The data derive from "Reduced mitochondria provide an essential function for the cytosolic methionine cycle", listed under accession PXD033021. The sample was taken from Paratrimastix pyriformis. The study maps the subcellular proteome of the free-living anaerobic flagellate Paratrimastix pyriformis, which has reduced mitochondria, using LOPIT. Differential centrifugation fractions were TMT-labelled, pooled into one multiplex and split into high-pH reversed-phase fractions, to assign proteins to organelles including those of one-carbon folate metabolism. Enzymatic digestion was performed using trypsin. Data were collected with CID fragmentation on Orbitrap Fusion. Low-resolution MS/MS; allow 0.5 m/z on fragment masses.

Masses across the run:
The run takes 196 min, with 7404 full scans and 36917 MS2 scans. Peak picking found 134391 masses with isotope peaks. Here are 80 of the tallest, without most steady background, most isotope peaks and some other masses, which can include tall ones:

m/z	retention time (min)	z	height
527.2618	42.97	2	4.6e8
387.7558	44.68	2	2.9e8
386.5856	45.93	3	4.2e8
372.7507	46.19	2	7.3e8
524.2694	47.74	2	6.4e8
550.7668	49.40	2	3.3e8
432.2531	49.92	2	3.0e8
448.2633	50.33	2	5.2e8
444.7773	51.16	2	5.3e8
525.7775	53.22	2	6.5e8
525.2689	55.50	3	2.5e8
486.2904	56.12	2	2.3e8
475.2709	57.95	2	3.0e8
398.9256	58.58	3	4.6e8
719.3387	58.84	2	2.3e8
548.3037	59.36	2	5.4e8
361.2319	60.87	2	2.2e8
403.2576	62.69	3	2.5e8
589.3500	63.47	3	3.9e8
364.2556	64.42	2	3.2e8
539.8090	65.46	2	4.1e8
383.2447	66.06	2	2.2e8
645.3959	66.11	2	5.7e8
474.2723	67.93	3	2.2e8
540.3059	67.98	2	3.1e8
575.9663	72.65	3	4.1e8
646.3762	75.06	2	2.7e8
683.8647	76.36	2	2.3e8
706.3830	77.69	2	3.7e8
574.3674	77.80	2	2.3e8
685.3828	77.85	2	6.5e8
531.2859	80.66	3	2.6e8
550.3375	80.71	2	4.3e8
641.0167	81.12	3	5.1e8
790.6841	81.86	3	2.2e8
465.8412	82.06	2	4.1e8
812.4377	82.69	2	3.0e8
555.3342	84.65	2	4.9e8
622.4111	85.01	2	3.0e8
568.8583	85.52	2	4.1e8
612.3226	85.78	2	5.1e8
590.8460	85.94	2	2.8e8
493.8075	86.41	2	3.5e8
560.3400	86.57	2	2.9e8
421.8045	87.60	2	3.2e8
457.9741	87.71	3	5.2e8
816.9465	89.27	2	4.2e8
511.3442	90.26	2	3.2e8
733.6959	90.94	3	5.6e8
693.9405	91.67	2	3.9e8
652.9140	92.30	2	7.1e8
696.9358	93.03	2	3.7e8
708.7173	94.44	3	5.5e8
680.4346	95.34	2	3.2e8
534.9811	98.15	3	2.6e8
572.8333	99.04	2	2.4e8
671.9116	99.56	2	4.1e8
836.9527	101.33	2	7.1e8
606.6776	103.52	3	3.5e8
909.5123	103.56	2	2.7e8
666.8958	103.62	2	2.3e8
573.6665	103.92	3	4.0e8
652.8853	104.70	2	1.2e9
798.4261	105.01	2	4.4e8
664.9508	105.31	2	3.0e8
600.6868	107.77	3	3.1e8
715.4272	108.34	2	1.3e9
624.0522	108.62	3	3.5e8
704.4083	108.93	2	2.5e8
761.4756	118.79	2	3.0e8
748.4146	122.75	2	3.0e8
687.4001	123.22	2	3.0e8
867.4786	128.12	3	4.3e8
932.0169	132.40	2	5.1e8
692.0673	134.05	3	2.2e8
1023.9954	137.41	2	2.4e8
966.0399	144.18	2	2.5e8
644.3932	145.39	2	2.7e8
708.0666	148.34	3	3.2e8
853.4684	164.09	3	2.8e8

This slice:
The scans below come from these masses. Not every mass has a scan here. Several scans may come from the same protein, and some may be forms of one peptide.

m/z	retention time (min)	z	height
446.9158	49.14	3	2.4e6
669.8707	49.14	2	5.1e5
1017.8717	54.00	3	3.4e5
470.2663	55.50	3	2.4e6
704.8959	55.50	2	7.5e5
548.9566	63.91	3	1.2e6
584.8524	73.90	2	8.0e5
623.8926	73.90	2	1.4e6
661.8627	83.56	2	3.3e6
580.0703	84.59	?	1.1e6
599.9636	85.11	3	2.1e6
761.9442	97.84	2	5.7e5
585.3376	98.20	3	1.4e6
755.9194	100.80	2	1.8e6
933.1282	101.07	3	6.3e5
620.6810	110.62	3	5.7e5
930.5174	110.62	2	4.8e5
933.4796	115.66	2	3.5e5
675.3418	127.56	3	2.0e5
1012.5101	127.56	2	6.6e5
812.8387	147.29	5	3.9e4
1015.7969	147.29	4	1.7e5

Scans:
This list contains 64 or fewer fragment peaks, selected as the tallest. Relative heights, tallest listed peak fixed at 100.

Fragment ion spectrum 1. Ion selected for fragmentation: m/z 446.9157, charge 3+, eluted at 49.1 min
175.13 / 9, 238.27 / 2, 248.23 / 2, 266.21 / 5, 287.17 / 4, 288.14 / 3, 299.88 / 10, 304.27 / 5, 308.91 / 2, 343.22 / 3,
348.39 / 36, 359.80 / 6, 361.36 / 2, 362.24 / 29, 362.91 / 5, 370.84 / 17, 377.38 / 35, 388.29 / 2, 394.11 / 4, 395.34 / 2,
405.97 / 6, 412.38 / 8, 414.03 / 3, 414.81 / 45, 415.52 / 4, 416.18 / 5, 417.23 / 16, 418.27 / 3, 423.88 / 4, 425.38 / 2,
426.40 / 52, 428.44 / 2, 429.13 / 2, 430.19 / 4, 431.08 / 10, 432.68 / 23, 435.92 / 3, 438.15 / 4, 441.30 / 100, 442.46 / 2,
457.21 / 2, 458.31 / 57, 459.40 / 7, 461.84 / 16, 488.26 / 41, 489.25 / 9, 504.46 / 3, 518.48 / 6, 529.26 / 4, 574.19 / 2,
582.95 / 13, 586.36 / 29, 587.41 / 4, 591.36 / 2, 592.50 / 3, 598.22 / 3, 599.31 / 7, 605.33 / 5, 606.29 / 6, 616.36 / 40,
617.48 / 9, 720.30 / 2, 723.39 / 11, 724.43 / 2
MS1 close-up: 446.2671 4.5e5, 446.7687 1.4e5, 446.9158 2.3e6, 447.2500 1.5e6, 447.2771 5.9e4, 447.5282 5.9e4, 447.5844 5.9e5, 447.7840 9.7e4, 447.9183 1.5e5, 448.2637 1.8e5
Candidate peptides:
1) [+229.1629]-LDAGHQAIER | near certain
Source protein: Pentatricopeptide repeat domain-containing protein 1 (PAPYR_2893, A0ABQ8UNC0)
Annotated peaks:
* 175.13 = y1
* 287.17 = y2-17
* 299.88 = y5-18(2+)
* 304.27 = y2
* 343.22 = b1
* 362.24 = b5(2+)
* 377.38 = y6(2+)
* 417.23 = y3
* 418.27 = y3+i
* 426.40 = b6(2+)
* 432.68 = y8-17(2+) or y8-18(2+)
* 458.31 = b2
* 459.40 = b2+i
* 461.84 = b7(2+)
* 488.26 = y4
* 489.25 = y4+i
* 518.48 = b8(2+)
* 529.26 = b3
* 582.95 = b9(2+)
* 586.36 = b4
* 587.41 = b4+i
* 616.36 = y5
* 617.48 = y5+i
* 723.39 = b5
* 724.43 = b5+i

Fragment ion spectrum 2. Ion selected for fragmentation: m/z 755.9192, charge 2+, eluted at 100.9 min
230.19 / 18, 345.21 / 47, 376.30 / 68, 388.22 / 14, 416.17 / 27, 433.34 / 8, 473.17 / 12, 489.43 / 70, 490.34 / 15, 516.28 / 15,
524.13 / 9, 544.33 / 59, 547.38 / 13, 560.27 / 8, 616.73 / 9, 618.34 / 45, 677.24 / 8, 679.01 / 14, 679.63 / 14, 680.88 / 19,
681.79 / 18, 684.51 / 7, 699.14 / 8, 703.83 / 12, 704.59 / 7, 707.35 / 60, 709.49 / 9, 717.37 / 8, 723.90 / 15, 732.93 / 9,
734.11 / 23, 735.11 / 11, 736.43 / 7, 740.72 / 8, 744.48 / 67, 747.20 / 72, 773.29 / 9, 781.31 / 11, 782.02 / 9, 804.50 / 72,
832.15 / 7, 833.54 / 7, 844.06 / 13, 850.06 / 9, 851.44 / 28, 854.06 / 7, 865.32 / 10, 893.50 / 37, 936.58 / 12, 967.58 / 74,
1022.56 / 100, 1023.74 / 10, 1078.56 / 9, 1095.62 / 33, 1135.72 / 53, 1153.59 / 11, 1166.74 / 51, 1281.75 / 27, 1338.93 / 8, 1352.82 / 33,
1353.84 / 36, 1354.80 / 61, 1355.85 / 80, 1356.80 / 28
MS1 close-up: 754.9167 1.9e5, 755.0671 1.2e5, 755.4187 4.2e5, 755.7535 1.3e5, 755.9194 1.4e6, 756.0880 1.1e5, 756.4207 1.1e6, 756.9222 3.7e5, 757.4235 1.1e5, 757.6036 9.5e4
Candidate peptides:
1) [+229.1629]-DAQYWELK[+229.1629] | near certain
Source protein: B30.2/SPRY domain-containing protein (PAPYR_9781, A0ABQ8UBA0)
Annotated peaks:
* 345.21 = b1
* 376.30 = y1
* 388.22 = a2
* 416.17 = b2
* 489.43 = y2
* 490.34 = y2+i
* 516.28 = a3
* 544.33 = b3
* 618.34 = y3
* 707.35 = b4
* 747.20 = parent-18(2+)
* 804.50 = y4
* 893.50 = b5
* 967.58 = y5
* 1022.56 = b6
* 1023.74 = b6+i
* 1078.56 = y6-17
* 1095.62 = y6
* 1135.72 = b7
* 1166.74 = y7

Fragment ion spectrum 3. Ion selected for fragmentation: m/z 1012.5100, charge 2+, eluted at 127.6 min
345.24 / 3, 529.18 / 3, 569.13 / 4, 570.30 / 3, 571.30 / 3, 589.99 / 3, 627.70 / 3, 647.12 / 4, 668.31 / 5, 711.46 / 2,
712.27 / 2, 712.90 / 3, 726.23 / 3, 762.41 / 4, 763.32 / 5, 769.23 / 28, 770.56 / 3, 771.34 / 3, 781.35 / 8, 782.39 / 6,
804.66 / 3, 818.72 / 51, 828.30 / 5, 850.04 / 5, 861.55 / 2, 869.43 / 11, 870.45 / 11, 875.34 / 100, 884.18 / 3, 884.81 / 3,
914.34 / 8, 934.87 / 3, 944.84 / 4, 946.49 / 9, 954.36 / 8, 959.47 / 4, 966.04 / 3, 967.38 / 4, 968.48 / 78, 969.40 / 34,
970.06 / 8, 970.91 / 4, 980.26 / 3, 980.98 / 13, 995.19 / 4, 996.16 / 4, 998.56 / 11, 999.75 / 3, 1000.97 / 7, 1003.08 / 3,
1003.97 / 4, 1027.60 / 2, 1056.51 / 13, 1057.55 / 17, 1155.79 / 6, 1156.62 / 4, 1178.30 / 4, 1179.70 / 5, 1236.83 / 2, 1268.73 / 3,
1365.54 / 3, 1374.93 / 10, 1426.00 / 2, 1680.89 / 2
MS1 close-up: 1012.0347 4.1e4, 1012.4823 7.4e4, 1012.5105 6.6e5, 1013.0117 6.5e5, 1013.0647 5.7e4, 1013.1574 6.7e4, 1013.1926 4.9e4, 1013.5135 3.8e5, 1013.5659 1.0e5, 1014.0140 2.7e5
Candidate peptides:
1) [+229.1629]-DGAC[+57.0215]HVVPIGGEDVIWA | near certain
Source protein: F-box domain-containing protein (PAPYR_3582, A0ABQ8UN21)
Annotated peaks:
* 345.24 = b1
* 769.23 = b13(2+)
* 818.72 = b14(2+)
* 828.30 = y8-18
* 869.43 = b6
* 875.34 = b15(2+)
* 959.47 = y9
* 968.48 = b7
* 969.40 = b7+i
* 1056.51 = y10
* 1155.79 = y11
* 1156.62 = y11+i

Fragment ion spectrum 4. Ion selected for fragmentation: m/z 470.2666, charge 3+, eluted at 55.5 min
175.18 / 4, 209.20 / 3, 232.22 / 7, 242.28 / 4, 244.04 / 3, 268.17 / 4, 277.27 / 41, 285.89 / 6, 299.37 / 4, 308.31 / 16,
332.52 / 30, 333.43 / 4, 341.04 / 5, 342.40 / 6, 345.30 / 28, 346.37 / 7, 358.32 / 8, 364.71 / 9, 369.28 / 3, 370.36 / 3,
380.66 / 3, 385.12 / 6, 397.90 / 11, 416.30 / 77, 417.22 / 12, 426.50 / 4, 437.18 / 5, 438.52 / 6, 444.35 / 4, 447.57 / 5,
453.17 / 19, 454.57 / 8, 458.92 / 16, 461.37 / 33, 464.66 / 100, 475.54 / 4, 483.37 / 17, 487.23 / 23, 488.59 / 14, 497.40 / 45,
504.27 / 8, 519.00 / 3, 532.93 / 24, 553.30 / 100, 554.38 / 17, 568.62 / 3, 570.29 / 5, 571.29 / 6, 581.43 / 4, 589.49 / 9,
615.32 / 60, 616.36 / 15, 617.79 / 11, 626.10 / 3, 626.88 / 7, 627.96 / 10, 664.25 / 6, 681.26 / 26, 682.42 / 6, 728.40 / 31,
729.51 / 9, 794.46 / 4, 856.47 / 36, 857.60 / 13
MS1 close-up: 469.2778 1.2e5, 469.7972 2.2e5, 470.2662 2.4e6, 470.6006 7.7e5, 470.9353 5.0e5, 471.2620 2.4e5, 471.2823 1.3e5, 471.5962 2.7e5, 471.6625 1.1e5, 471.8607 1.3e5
Candidate peptides:
1) [+229.1629]-QEQLQHALGR | near certain
Source protein: Uncharacterized protein (PAPYR_220, A0ABQ8UV60)
Annotated peaks:
* 175.18 = y1
* 232.22 = y2
* 277.27 = y5(2+)
* 308.31 = y8(3+) or b3(2+)
* 345.30 = y3
* 358.32 = b1
* 364.71 = b4(2+)
* 397.90 = y7(2+)
* 416.30 = y4
* 417.22 = y4+i
* 487.23 = b2
* 497.40 = b6(2+)
* 532.93 = b7(2+)
* 553.30 = y5
* 554.38 = y5+i
* 589.49 = b8(2+)
* 615.32 = b3
* 616.36 = b3+i
* 617.79 = b9(2+)
* 681.26 = y6
* 682.42 = y6+i
* 728.40 = b4
* 729.51 = b4+i
* 794.46 = y7
* 856.47 = b5
* 857.60 = b5+i

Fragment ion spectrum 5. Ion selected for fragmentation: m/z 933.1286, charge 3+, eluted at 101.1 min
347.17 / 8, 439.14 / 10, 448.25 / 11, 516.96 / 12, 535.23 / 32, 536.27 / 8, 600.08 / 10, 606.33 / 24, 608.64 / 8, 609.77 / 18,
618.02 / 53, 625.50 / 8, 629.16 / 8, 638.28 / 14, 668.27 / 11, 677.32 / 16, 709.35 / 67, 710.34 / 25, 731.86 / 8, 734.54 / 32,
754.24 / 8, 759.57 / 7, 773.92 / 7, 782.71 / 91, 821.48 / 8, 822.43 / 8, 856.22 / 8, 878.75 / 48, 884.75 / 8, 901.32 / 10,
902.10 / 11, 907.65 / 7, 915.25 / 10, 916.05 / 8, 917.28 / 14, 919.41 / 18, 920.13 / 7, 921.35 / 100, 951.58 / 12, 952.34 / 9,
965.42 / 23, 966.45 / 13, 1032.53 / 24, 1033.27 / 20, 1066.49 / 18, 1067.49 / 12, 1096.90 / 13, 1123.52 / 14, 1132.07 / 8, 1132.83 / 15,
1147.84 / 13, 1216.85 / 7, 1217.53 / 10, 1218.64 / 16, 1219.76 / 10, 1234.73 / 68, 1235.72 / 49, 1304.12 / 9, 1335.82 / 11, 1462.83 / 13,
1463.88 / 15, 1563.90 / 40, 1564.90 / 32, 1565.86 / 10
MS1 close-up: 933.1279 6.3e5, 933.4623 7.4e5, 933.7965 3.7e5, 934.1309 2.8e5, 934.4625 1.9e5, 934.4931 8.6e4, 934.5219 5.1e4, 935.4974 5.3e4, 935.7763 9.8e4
Candidate peptides:
1) [+229.1629]-GSTYAPLLDADETPATSGSGAASTTAR | near certain
Source protein: Uncharacterized protein (PAPYR_220, A0ABQ8UV60)
Annotated peaks:
* 347.17 = y3
* 448.25 = y4
* 516.96 = b8(2+)
* 535.23 = y5
* 536.27 = y5+i
* 606.33 = y6
* 608.64 = y14-18(2+)
* 609.77 = b10(2+) or y14-17(2+)
* 618.02 = y14(2+)
* 638.28 = b4
* 668.27 = y15(2+)
* 677.32 = y7
* 709.35 = b5
* 710.34 = b5+i
* 731.86 = b12(2+)
* 734.54 = y8
* 782.71 = b13(2+)
* 821.48 = y9
* 917.28 = b16(2+)
* 919.41 = b7
* 951.58 = b17-18(2+)
* 965.42 = y11
* 966.45 = y11+i
* 1032.53 = b8 or b19(2+)
* 1066.49 = y12
* 1067.49 = y12+i
* 1096.90 = b21(2+)
* 1132.07 = b22(2+)
* 1218.64 = b10
* 1219.76 = b10+i
* 1234.73 = y14
* 1235.72 = y14+i
* 1462.83 = b12
* 1563.90 = b13
* 1564.90 = b13+i

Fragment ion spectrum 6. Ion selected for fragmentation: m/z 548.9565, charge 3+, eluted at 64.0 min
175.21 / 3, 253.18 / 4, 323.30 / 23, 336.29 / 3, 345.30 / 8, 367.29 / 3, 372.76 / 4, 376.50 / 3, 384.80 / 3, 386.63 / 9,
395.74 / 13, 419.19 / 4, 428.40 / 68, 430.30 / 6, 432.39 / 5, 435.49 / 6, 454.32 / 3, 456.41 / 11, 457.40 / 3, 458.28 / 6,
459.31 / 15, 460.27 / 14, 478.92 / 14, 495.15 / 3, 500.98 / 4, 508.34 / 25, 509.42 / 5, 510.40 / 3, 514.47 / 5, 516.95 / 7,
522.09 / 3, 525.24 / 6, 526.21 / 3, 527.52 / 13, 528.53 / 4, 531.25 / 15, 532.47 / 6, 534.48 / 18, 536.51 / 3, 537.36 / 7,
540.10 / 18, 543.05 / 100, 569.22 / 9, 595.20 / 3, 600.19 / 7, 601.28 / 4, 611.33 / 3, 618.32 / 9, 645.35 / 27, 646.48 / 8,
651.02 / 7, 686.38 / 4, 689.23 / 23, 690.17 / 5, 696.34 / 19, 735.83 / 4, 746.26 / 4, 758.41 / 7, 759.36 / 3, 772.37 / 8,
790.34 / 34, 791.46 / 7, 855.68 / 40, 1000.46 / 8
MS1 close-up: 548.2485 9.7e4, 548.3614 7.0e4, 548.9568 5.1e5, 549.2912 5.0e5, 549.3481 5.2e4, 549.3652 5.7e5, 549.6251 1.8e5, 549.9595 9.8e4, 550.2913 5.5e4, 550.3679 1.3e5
Candidate peptides:
1) [+229.1629]-DGESATPLHYAVR | near certain
Source protein: B30.2/SPRY domain-containing protein (PAPYR_9781, A0ABQ8UBA0)
Annotated peaks:
* 175.21 = y1
* 323.30 = y5(2+)
* 386.63 = b6-18(2+)
* 395.74 = b6(2+)
* 428.40 = y7(2+)
* 478.92 = y8(2+)
* 500.98 = b8(2+)
* 508.34 = y4
* 509.42 = y4+i
* 514.47 = y9(2+)
* 531.25 = b3
* 543.05 = parent-18(3+)
* 569.22 = b9(2+)
* 618.32 = b4
* 645.35 = y5
* 646.48 = y5+i
* 686.38 = b11(2+)
* 689.23 = b5
* 690.17 = b5+i
* 758.41 = y6
* 759.36 = y6+i
* 790.34 = b6
* 791.46 = b6+i
* 855.68 = y7
* 1000.46 = b8

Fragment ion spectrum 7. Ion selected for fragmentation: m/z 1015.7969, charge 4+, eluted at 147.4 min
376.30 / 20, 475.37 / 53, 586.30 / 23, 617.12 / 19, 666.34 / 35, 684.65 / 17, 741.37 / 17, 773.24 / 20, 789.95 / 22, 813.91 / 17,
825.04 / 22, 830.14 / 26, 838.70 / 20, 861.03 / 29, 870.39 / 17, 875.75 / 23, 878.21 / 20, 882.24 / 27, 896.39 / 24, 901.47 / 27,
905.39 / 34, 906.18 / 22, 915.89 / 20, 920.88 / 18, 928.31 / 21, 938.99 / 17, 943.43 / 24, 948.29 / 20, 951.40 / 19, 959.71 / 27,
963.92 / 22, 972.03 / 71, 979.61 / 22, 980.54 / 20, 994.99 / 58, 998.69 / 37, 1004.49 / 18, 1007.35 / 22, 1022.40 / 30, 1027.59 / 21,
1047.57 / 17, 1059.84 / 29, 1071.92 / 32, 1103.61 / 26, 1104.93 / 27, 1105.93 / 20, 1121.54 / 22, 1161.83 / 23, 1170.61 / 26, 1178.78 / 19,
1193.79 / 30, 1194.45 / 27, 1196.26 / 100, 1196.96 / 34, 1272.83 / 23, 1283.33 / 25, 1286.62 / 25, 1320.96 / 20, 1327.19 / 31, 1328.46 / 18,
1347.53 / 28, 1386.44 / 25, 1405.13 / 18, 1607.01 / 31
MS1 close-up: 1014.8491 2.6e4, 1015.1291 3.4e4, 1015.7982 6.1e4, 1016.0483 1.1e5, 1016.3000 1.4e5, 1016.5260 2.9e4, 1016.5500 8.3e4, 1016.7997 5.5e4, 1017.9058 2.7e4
Candidate peptides:
1) [+229.1629]-HIELGGDGLPLPSSGVALVTDQPGVEEGEGAFQVVK[+229.1629] | very likely
Source protein: Uncharacterized protein (PAPYR_220, A0ABQ8UV60)
Annotated peaks:
* 376.30 = y1
* 475.37 = y2
* 666.34 = b11(2+)
* 951.40 = b7
* 959.71 = y16(2+) or y7-18
* 972.03 = b18(2+)
* 1059.84 = y18(2+)
* 1071.92 = b20(2+)
* 1103.61 = b9-18
* 1121.54 = b9
* 1193.79 = b22(2+)

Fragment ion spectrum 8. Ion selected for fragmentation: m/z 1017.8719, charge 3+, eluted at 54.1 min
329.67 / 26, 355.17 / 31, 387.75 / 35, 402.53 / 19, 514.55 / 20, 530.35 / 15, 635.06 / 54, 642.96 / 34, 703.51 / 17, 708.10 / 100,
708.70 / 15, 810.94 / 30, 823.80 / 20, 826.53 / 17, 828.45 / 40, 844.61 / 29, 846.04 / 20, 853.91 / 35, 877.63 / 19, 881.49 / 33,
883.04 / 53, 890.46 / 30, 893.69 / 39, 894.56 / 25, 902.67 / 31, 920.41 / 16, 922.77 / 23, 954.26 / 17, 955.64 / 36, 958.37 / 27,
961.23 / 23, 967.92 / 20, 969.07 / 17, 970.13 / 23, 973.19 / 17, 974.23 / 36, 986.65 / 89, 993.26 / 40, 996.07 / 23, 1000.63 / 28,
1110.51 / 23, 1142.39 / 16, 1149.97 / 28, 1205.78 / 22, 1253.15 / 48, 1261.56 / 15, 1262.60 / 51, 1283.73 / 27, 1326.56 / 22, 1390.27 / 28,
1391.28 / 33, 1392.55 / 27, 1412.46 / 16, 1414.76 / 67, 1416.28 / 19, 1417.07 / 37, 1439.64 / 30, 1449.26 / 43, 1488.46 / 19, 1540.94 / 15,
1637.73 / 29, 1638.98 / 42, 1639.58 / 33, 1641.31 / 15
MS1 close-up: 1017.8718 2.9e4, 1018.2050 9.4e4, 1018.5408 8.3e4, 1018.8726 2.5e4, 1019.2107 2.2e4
Candidate peptides:
1) [+229.1629]-K[+229.1629]ADEQQQQPEQQQQQQLQQVR | likely
Source protein: Pentatricopeptide repeat domain-containing protein 1 (PAPYR_2893, A0ABQ8UNC0), if the peptide is right
Annotated peaks:
* 329.67 = b2(2+)
* 387.75 = b3(2+)
* 514.55 = y8(2+)
* 530.35 = y4
* 708.10 = b8(2+)
* 881.49 = y7-18
* 902.67 = b4
* 1261.56 = b17(2+)
* 1283.73 = y10
* 1414.76 = b8
* 1439.64 = b20(2+)
* 1540.94 = y12
* 1637.73 = y13

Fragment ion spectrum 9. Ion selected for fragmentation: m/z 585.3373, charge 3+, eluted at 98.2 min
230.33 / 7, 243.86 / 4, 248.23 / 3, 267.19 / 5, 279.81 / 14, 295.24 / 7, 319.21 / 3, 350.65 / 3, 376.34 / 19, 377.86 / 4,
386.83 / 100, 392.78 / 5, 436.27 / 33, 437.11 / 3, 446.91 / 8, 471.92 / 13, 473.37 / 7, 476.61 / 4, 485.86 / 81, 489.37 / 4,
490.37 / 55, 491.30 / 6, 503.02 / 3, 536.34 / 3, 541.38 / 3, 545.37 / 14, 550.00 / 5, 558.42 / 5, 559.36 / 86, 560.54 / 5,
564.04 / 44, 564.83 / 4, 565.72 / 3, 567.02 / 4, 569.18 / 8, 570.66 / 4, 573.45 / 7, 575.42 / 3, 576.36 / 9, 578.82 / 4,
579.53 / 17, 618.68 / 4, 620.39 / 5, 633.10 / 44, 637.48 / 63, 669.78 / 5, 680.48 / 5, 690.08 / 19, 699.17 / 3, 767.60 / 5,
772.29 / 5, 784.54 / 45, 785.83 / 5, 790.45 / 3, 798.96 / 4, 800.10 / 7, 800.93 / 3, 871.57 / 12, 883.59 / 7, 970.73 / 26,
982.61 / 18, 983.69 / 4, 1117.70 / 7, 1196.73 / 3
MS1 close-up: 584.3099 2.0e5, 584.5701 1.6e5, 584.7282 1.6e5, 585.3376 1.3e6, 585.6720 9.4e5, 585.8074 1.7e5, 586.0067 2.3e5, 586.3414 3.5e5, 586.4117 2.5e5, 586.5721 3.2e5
Candidate peptides:
1) [+229.1629]-RGDVDVVFFNK[+229.1629] | near certain
Source protein: Pentatricopeptide repeat domain-containing protein 1 (PAPYR_2893, A0ABQ8UNC0)
Annotated peaks:
* 279.81 = b3(2+)
* 376.34 = y1
* 386.83 = b5(2+)
* 392.78 = y4(2+)
* 436.27 = b6(2+)
* 473.37 = y2-17
* 485.86 = b7(2+)
* 490.37 = y2
* 491.30 = y2+i
* 541.38 = b3-17
* 558.42 = b3
* 559.36 = b8(2+)
* 579.53 = parent-18(3+)
* 620.39 = y3-17
* 633.10 = b9(2+)
* 637.48 = y3
* 690.08 = b10(2+)
* 784.54 = y4
* 871.57 = b6
* 883.59 = y5
* 970.73 = b7
* 982.61 = y6
* 983.69 = y6+i
* 1117.70 = b8
* 1196.73 = y8

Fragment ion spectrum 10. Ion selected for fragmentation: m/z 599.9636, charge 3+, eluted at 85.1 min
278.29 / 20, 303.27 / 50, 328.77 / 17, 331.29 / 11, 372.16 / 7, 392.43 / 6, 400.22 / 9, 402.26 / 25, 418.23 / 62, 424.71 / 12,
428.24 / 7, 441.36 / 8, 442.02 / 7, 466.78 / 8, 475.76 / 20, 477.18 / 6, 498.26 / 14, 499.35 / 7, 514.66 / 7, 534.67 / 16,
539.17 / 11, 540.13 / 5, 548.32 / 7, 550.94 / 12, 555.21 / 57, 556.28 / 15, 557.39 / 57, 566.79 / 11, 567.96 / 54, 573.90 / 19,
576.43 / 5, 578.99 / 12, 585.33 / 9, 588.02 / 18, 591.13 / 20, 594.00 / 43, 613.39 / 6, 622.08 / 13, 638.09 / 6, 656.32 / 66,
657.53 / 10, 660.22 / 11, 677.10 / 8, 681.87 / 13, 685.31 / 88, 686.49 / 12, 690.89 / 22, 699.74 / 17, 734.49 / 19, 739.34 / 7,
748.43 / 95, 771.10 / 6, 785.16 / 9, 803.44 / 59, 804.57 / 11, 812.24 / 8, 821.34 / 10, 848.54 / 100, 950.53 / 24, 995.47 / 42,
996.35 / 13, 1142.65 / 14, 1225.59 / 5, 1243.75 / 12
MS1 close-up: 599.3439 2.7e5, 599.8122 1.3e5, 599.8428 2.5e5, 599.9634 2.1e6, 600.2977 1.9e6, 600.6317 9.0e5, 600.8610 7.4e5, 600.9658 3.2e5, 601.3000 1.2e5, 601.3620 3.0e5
Candidate peptides:
1) [+229.1629]-TPAGEYFFTHN[+0.9840]GAR | near certain
Source protein: B30.2/SPRY domain-containing protein (PAPYR_9781, A0ABQ8UBA0)
Annotated peaks:
* 278.29 = y5(2+)
* 303.27 = y3 or a1
* 328.77 = y6(2+)
* 331.29 = b1
* 372.16 = y9(3+)
* 400.22 = a2 or y4-18
* 402.26 = y7(2+)
* 418.23 = y4
* 428.24 = b2
* 466.78 = y8-18(2+)
* 475.76 = y8(2+)
* 498.26 = b7(2+)
* 548.32 = y9-18(2+)
* 555.21 = y5
* 557.39 = y9(2+)
* 594.00 = parent-18(3+)
* 622.08 = y10(2+)
* 656.32 = y6
* 681.87 = b10-18(2+)
* 685.31 = b5
* 686.49 = b5+i
* 690.89 = b10(2+)
* 734.49 = y13(2+)
* 739.34 = b11-18(2+)
* 748.43 = b11(2+)
* 803.44 = y7
* 804.57 = y7+i
* 812.24 = b13(2+)
* 848.54 = b6
* 950.53 = y8
* 995.47 = b7
* 996.35 = b7+i
* 1142.65 = b8
* 1243.75 = b9

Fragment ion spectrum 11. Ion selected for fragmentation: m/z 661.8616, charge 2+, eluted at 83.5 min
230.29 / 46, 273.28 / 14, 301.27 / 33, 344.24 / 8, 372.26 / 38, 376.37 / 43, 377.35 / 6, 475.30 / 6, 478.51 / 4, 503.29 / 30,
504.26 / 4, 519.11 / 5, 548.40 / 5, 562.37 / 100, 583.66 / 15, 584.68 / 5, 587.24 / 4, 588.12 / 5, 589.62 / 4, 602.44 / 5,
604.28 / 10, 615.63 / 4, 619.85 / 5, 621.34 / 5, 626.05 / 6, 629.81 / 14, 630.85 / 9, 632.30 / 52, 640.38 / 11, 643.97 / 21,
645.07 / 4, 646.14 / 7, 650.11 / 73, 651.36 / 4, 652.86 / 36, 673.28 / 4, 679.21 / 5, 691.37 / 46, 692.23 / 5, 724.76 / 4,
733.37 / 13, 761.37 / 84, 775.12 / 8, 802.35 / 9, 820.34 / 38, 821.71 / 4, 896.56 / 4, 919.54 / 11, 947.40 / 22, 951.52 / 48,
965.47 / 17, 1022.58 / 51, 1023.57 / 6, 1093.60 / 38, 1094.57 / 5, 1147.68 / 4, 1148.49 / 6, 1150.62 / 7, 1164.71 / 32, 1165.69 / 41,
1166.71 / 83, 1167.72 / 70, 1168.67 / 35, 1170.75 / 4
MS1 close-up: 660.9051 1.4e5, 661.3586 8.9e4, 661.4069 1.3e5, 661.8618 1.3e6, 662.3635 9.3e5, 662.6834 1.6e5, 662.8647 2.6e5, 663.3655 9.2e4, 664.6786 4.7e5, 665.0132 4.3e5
Candidate peptides:
1) [+229.1629]-AAMEEWK[+229.1629] | near certain
Source protein: Uncharacterized protein (PAPYR_690, A0ABQ8UW39)
Annotated peaks:
* 273.28 = a1
* 301.27 = b1
* 344.24 = a2
* 372.26 = b2
* 376.37 = y1
* 377.35 = y1+i
* 475.30 = a3
* 503.29 = b3
* 504.26 = b3+i
* 562.37 = y2
* 604.28 = a4
* 632.30 = b4
* 652.86 = parent-18(2+)
* 691.37 = y3
* 692.23 = y3+i
* 733.37 = a5
* 761.37 = b5
* 802.35 = y4-18
* 820.34 = y4
* 919.54 = a6
* 947.40 = b6
* 951.52 = y5
* 1022.58 = y6
* 1023.57 = y6+i

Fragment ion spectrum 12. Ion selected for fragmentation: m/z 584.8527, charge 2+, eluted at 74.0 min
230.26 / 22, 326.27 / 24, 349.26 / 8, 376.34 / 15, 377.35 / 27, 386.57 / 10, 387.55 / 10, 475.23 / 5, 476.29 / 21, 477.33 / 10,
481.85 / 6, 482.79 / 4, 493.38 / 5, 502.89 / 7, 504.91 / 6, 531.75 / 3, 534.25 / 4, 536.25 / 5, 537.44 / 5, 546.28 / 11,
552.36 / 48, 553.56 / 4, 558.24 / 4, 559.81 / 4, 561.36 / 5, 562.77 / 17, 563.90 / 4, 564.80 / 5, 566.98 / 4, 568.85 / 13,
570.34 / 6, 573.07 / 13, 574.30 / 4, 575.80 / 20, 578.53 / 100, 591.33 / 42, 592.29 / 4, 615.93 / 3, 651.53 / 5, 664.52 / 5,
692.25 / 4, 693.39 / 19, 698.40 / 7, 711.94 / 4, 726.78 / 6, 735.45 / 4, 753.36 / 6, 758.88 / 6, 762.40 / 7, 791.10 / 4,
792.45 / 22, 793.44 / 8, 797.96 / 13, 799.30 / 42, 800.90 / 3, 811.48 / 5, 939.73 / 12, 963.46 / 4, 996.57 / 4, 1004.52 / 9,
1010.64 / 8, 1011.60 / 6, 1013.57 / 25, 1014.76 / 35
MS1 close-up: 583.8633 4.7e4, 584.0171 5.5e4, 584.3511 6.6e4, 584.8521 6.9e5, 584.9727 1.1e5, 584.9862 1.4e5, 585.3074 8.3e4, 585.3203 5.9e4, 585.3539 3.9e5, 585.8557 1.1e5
Candidate peptides: unidentified

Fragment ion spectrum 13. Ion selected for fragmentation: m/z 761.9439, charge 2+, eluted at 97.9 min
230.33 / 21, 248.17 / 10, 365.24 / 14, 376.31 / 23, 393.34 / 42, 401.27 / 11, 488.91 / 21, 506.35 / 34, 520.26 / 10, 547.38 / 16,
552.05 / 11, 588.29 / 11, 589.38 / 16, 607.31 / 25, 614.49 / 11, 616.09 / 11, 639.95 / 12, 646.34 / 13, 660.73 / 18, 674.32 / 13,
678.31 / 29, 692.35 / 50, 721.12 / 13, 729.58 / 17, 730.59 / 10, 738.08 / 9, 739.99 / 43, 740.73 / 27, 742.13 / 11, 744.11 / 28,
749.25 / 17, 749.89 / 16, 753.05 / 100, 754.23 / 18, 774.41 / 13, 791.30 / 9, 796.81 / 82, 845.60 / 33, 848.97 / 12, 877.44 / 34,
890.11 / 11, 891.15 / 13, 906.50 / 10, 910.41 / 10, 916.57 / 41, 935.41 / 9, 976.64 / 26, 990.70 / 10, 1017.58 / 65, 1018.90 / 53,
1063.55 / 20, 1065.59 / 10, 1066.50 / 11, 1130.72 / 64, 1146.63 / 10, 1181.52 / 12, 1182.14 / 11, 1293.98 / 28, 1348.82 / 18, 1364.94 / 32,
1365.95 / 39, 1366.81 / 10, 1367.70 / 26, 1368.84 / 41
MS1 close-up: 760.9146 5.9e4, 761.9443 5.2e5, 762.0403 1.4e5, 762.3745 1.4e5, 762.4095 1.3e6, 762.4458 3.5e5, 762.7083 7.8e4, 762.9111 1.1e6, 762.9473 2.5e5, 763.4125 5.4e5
Candidate peptides:
1) [+229.1629]-YLTAAQVSTLAR | near certain
Source protein: Uncharacterized protein (PAPYR_10268, A0ABQ8U6G0)
Annotated peaks:
* 365.24 = a1
* 393.34 = b1
* 506.35 = b2
* 547.38 = y5
* 589.38 = b3-18
* 607.31 = b3
* 646.34 = y6
* 678.31 = b4
* 749.25 = b5
* 753.05 = parent-18(2+)
* 774.41 = y7
* 845.60 = y8
* 877.44 = b6
* 916.57 = y9
* 976.64 = b7
* 1017.58 = y10
* 1063.55 = b8
* 1130.72 = y11
* 1146.63 = b9-18
* 1348.82 = b11

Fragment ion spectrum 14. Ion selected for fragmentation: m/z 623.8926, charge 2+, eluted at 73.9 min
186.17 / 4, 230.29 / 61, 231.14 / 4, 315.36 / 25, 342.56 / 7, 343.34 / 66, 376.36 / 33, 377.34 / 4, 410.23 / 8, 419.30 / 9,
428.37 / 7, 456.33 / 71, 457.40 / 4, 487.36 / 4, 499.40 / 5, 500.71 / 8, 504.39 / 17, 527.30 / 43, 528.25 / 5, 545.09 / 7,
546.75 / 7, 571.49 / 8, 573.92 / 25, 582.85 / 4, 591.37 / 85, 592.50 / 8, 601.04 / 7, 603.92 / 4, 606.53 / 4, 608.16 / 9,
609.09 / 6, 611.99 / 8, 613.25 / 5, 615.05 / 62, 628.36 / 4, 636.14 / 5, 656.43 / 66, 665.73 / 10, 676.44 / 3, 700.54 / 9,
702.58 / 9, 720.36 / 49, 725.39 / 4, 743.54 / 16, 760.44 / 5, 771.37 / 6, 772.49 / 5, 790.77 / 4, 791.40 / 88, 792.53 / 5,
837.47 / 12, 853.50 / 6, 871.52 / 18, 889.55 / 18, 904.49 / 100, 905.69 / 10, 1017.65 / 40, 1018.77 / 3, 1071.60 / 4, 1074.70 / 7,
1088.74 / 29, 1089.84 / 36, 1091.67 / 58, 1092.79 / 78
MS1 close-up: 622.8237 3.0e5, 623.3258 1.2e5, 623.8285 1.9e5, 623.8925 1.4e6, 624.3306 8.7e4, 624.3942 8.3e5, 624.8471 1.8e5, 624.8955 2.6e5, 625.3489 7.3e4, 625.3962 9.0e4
Candidate peptides:
1) [+229.1629]-LLAESQK[+229.1629] | near certain
Source protein: Pentatricopeptide repeat domain-containing protein 1 (PAPYR_2893, A0ABQ8UNC0)
Annotated peaks:
* 315.36 = a1
* 343.34 = b1
* 376.36 = y1
* 377.34 = y1+i
* 428.37 = a2
* 456.33 = b2
* 457.40 = b2+i
* 487.36 = y2-17
* 499.40 = a3
* 504.39 = y2
* 527.30 = b3
* 528.25 = b3+i
* 591.37 = y3
* 592.50 = y3+i
* 615.05 = parent-18(2+)
* 656.43 = b4
* 720.36 = y4
* 725.39 = b5-18
* 743.54 = b5
* 791.40 = y5
* 792.53 = y5+i
* 853.50 = b6-18
* 871.52 = b6
* 904.49 = y6

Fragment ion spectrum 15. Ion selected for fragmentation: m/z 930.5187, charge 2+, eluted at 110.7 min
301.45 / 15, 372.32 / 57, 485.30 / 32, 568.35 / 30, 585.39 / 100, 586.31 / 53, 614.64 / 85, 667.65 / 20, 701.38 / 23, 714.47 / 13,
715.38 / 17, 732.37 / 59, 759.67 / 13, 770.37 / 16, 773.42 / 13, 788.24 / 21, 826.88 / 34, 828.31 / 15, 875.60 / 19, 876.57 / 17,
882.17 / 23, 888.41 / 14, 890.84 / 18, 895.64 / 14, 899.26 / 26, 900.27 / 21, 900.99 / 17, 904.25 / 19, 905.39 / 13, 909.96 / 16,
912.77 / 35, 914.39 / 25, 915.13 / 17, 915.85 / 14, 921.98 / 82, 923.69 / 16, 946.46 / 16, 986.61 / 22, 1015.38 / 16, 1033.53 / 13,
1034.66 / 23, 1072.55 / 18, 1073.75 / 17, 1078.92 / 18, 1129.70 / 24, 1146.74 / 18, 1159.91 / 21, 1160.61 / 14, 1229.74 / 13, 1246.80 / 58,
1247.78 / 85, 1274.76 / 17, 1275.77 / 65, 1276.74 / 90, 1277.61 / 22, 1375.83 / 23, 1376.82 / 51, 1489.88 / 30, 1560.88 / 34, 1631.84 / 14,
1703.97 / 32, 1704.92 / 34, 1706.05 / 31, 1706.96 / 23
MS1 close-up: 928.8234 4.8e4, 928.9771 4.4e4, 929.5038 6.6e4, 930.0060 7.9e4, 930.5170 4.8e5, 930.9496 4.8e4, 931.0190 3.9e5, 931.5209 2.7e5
Candidate peptides:
1) [+229.1629]-AALESSSASLEPLSLR | near certain
Source protein: Ribonuclease CAF1 (PAPYR_4127, A0ABQ8UKJ9)
Annotated peaks:
* 301.45 = b1
* 372.32 = b2
* 485.30 = b3
* 568.35 = y5-17
* 585.39 = y5
* 614.64 = b4
* 701.38 = b5
* 714.47 = y6
* 770.37 = b6-18
* 788.24 = b6
* 875.60 = b7
* 914.39 = y8
* 921.98 = parent-18(2+)
* 946.46 = b8
* 1033.53 = b9
* 1072.55 = y10
* 1146.74 = b10
* 1159.91 = y11
* 1229.74 = y12-17
* 1246.80 = y12
* 1275.77 = b11
* 1375.83 = y13

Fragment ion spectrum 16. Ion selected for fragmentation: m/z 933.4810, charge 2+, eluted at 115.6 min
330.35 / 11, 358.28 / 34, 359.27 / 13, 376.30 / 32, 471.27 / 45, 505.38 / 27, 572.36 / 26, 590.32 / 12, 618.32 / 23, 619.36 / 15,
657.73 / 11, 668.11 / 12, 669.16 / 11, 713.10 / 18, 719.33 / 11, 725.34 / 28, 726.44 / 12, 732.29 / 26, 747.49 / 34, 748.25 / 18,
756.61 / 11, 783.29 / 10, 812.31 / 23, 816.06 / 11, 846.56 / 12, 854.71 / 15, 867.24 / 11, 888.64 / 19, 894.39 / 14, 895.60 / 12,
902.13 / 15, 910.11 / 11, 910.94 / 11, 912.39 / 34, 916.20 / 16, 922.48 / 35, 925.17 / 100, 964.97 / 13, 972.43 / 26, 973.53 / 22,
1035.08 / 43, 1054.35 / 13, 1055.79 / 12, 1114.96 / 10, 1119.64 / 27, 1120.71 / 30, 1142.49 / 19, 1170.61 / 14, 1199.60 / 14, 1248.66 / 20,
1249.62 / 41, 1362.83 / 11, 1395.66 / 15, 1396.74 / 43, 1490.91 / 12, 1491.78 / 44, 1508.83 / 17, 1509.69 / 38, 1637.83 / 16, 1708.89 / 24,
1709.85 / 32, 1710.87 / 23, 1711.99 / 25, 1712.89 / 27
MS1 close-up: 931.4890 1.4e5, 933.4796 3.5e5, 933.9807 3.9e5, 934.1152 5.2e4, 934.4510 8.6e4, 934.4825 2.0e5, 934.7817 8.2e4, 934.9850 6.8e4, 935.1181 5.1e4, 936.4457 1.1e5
Candidate peptides: no confident match

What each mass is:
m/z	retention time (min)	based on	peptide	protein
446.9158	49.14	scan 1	[+229.1629]-LDAGHQAIER	Pentatricopeptide repeat domain-containing protein 1 (A0ABQ8UNC0)
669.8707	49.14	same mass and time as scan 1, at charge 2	[+229.1629]-LDAGHQAIER	Pentatricopeptide repeat domain-containing protein 1 (A0ABQ8UNC0)
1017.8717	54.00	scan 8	[+229.1629]-K[+229.1629]ADEQQQQPEQQQQQQLQQVR (uncertain)	Pentatricopeptide repeat domain-containing protein 1 (A0ABQ8UNC0), if the peptide is right
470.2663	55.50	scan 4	[+229.1629]-QEQLQHALGR	Uncharacterized protein (A0ABQ8UV60)
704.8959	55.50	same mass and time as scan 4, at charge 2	[+229.1629]-QEQLQHALGR	Uncharacterized protein (A0ABQ8UV60)
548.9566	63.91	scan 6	[+229.1629]-DGESATPLHYAVR	B30.2/SPRY domain-containing protein (A0ABQ8UBA0)
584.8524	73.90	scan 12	unlabelled	-
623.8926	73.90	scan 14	[+229.1629]-LLAESQK[+229.1629]	Pentatricopeptide repeat domain-containing protein 1 (A0ABQ8UNC0)
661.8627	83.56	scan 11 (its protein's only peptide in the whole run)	[+229.1629]-AAMEEWK[+229.1629]	Uncharacterized protein (A0ABQ8UW39) (rests on one peptide)
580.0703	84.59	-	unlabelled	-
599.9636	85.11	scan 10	[+229.1629]-TPAGEYFFTHN[+0.9840]GAR	B30.2/SPRY domain-containing protein (A0ABQ8UBA0)
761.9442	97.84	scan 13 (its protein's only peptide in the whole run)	[+229.1629]-YLTAAQVSTLAR	Uncharacterized protein (A0ABQ8U6G0) (rests on one peptide)
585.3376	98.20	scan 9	[+229.1629]-RGDVDVVFFNK[+229.1629]	Pentatricopeptide repeat domain-containing protein 1 (A0ABQ8UNC0)
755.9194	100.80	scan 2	[+229.1629]-DAQYWELK[+229.1629]	B30.2/SPRY domain-containing protein (A0ABQ8UBA0)
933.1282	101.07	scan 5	[+229.1629]-GSTYAPLLDADETPATSGSGAASTTAR	Uncharacterized protein (A0ABQ8UV60)
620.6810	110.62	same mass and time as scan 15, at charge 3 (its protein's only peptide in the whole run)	[+229.1629]-AALESSSASLEPLSLR	Ribonuclease CAF1 (A0ABQ8UKJ9) (rests on one peptide)
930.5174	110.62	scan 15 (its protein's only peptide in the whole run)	[+229.1629]-AALESSSASLEPLSLR	Ribonuclease CAF1 (A0ABQ8UKJ9) (rests on one peptide)
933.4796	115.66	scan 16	unlabelled	-
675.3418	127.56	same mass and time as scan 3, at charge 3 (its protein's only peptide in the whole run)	[+229.1629]-DGAC[+57.0215]HVVPIGGEDVIWA	F-box domain-containing protein (A0ABQ8UN21) (rests on one peptide)
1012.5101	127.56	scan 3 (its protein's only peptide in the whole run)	[+229.1629]-DGAC[+57.0215]HVVPIGGEDVIWA	F-box domain-containing protein (A0ABQ8UN21) (rests on one peptide)
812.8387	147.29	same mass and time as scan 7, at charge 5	[+229.1629]-HIELGGDGLPLPSSGVALVTDQPGVEEGEGAFQVVK[+229.1629]	Uncharacterized protein (A0ABQ8UV60)
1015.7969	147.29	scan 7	[+229.1629]-HIELGGDGLPLPSSGVALVTDQPGVEEGEGAFQVVK[+229.1629]	Uncharacterized protein (A0ABQ8UV60)

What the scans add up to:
- Scans 1, 9 and 14: 3 peptides of Pentatricopeptide repeat domain-containing protein 1 (PAPYR_2893, A0ABQ8UNC0). These scans cover residues 18-27, 34-44 and 339-345 of its 391 residues. Scan 8 may belong here too.
- Scans 2, 6 and 10: 3 peptides of B30.2/SPRY domain-containing protein (PAPYR_9781, A0ABQ8UBA0). These scans cover residues 14-21, 89-102 and 700-712 of its 946 residues.
- Scans 4, 5 and 7: 3 peptides of Uncharacterized protein (PAPYR_220, A0ABQ8UV60). These scans cover residues 622-648 and 660-705 of its 1334 residues.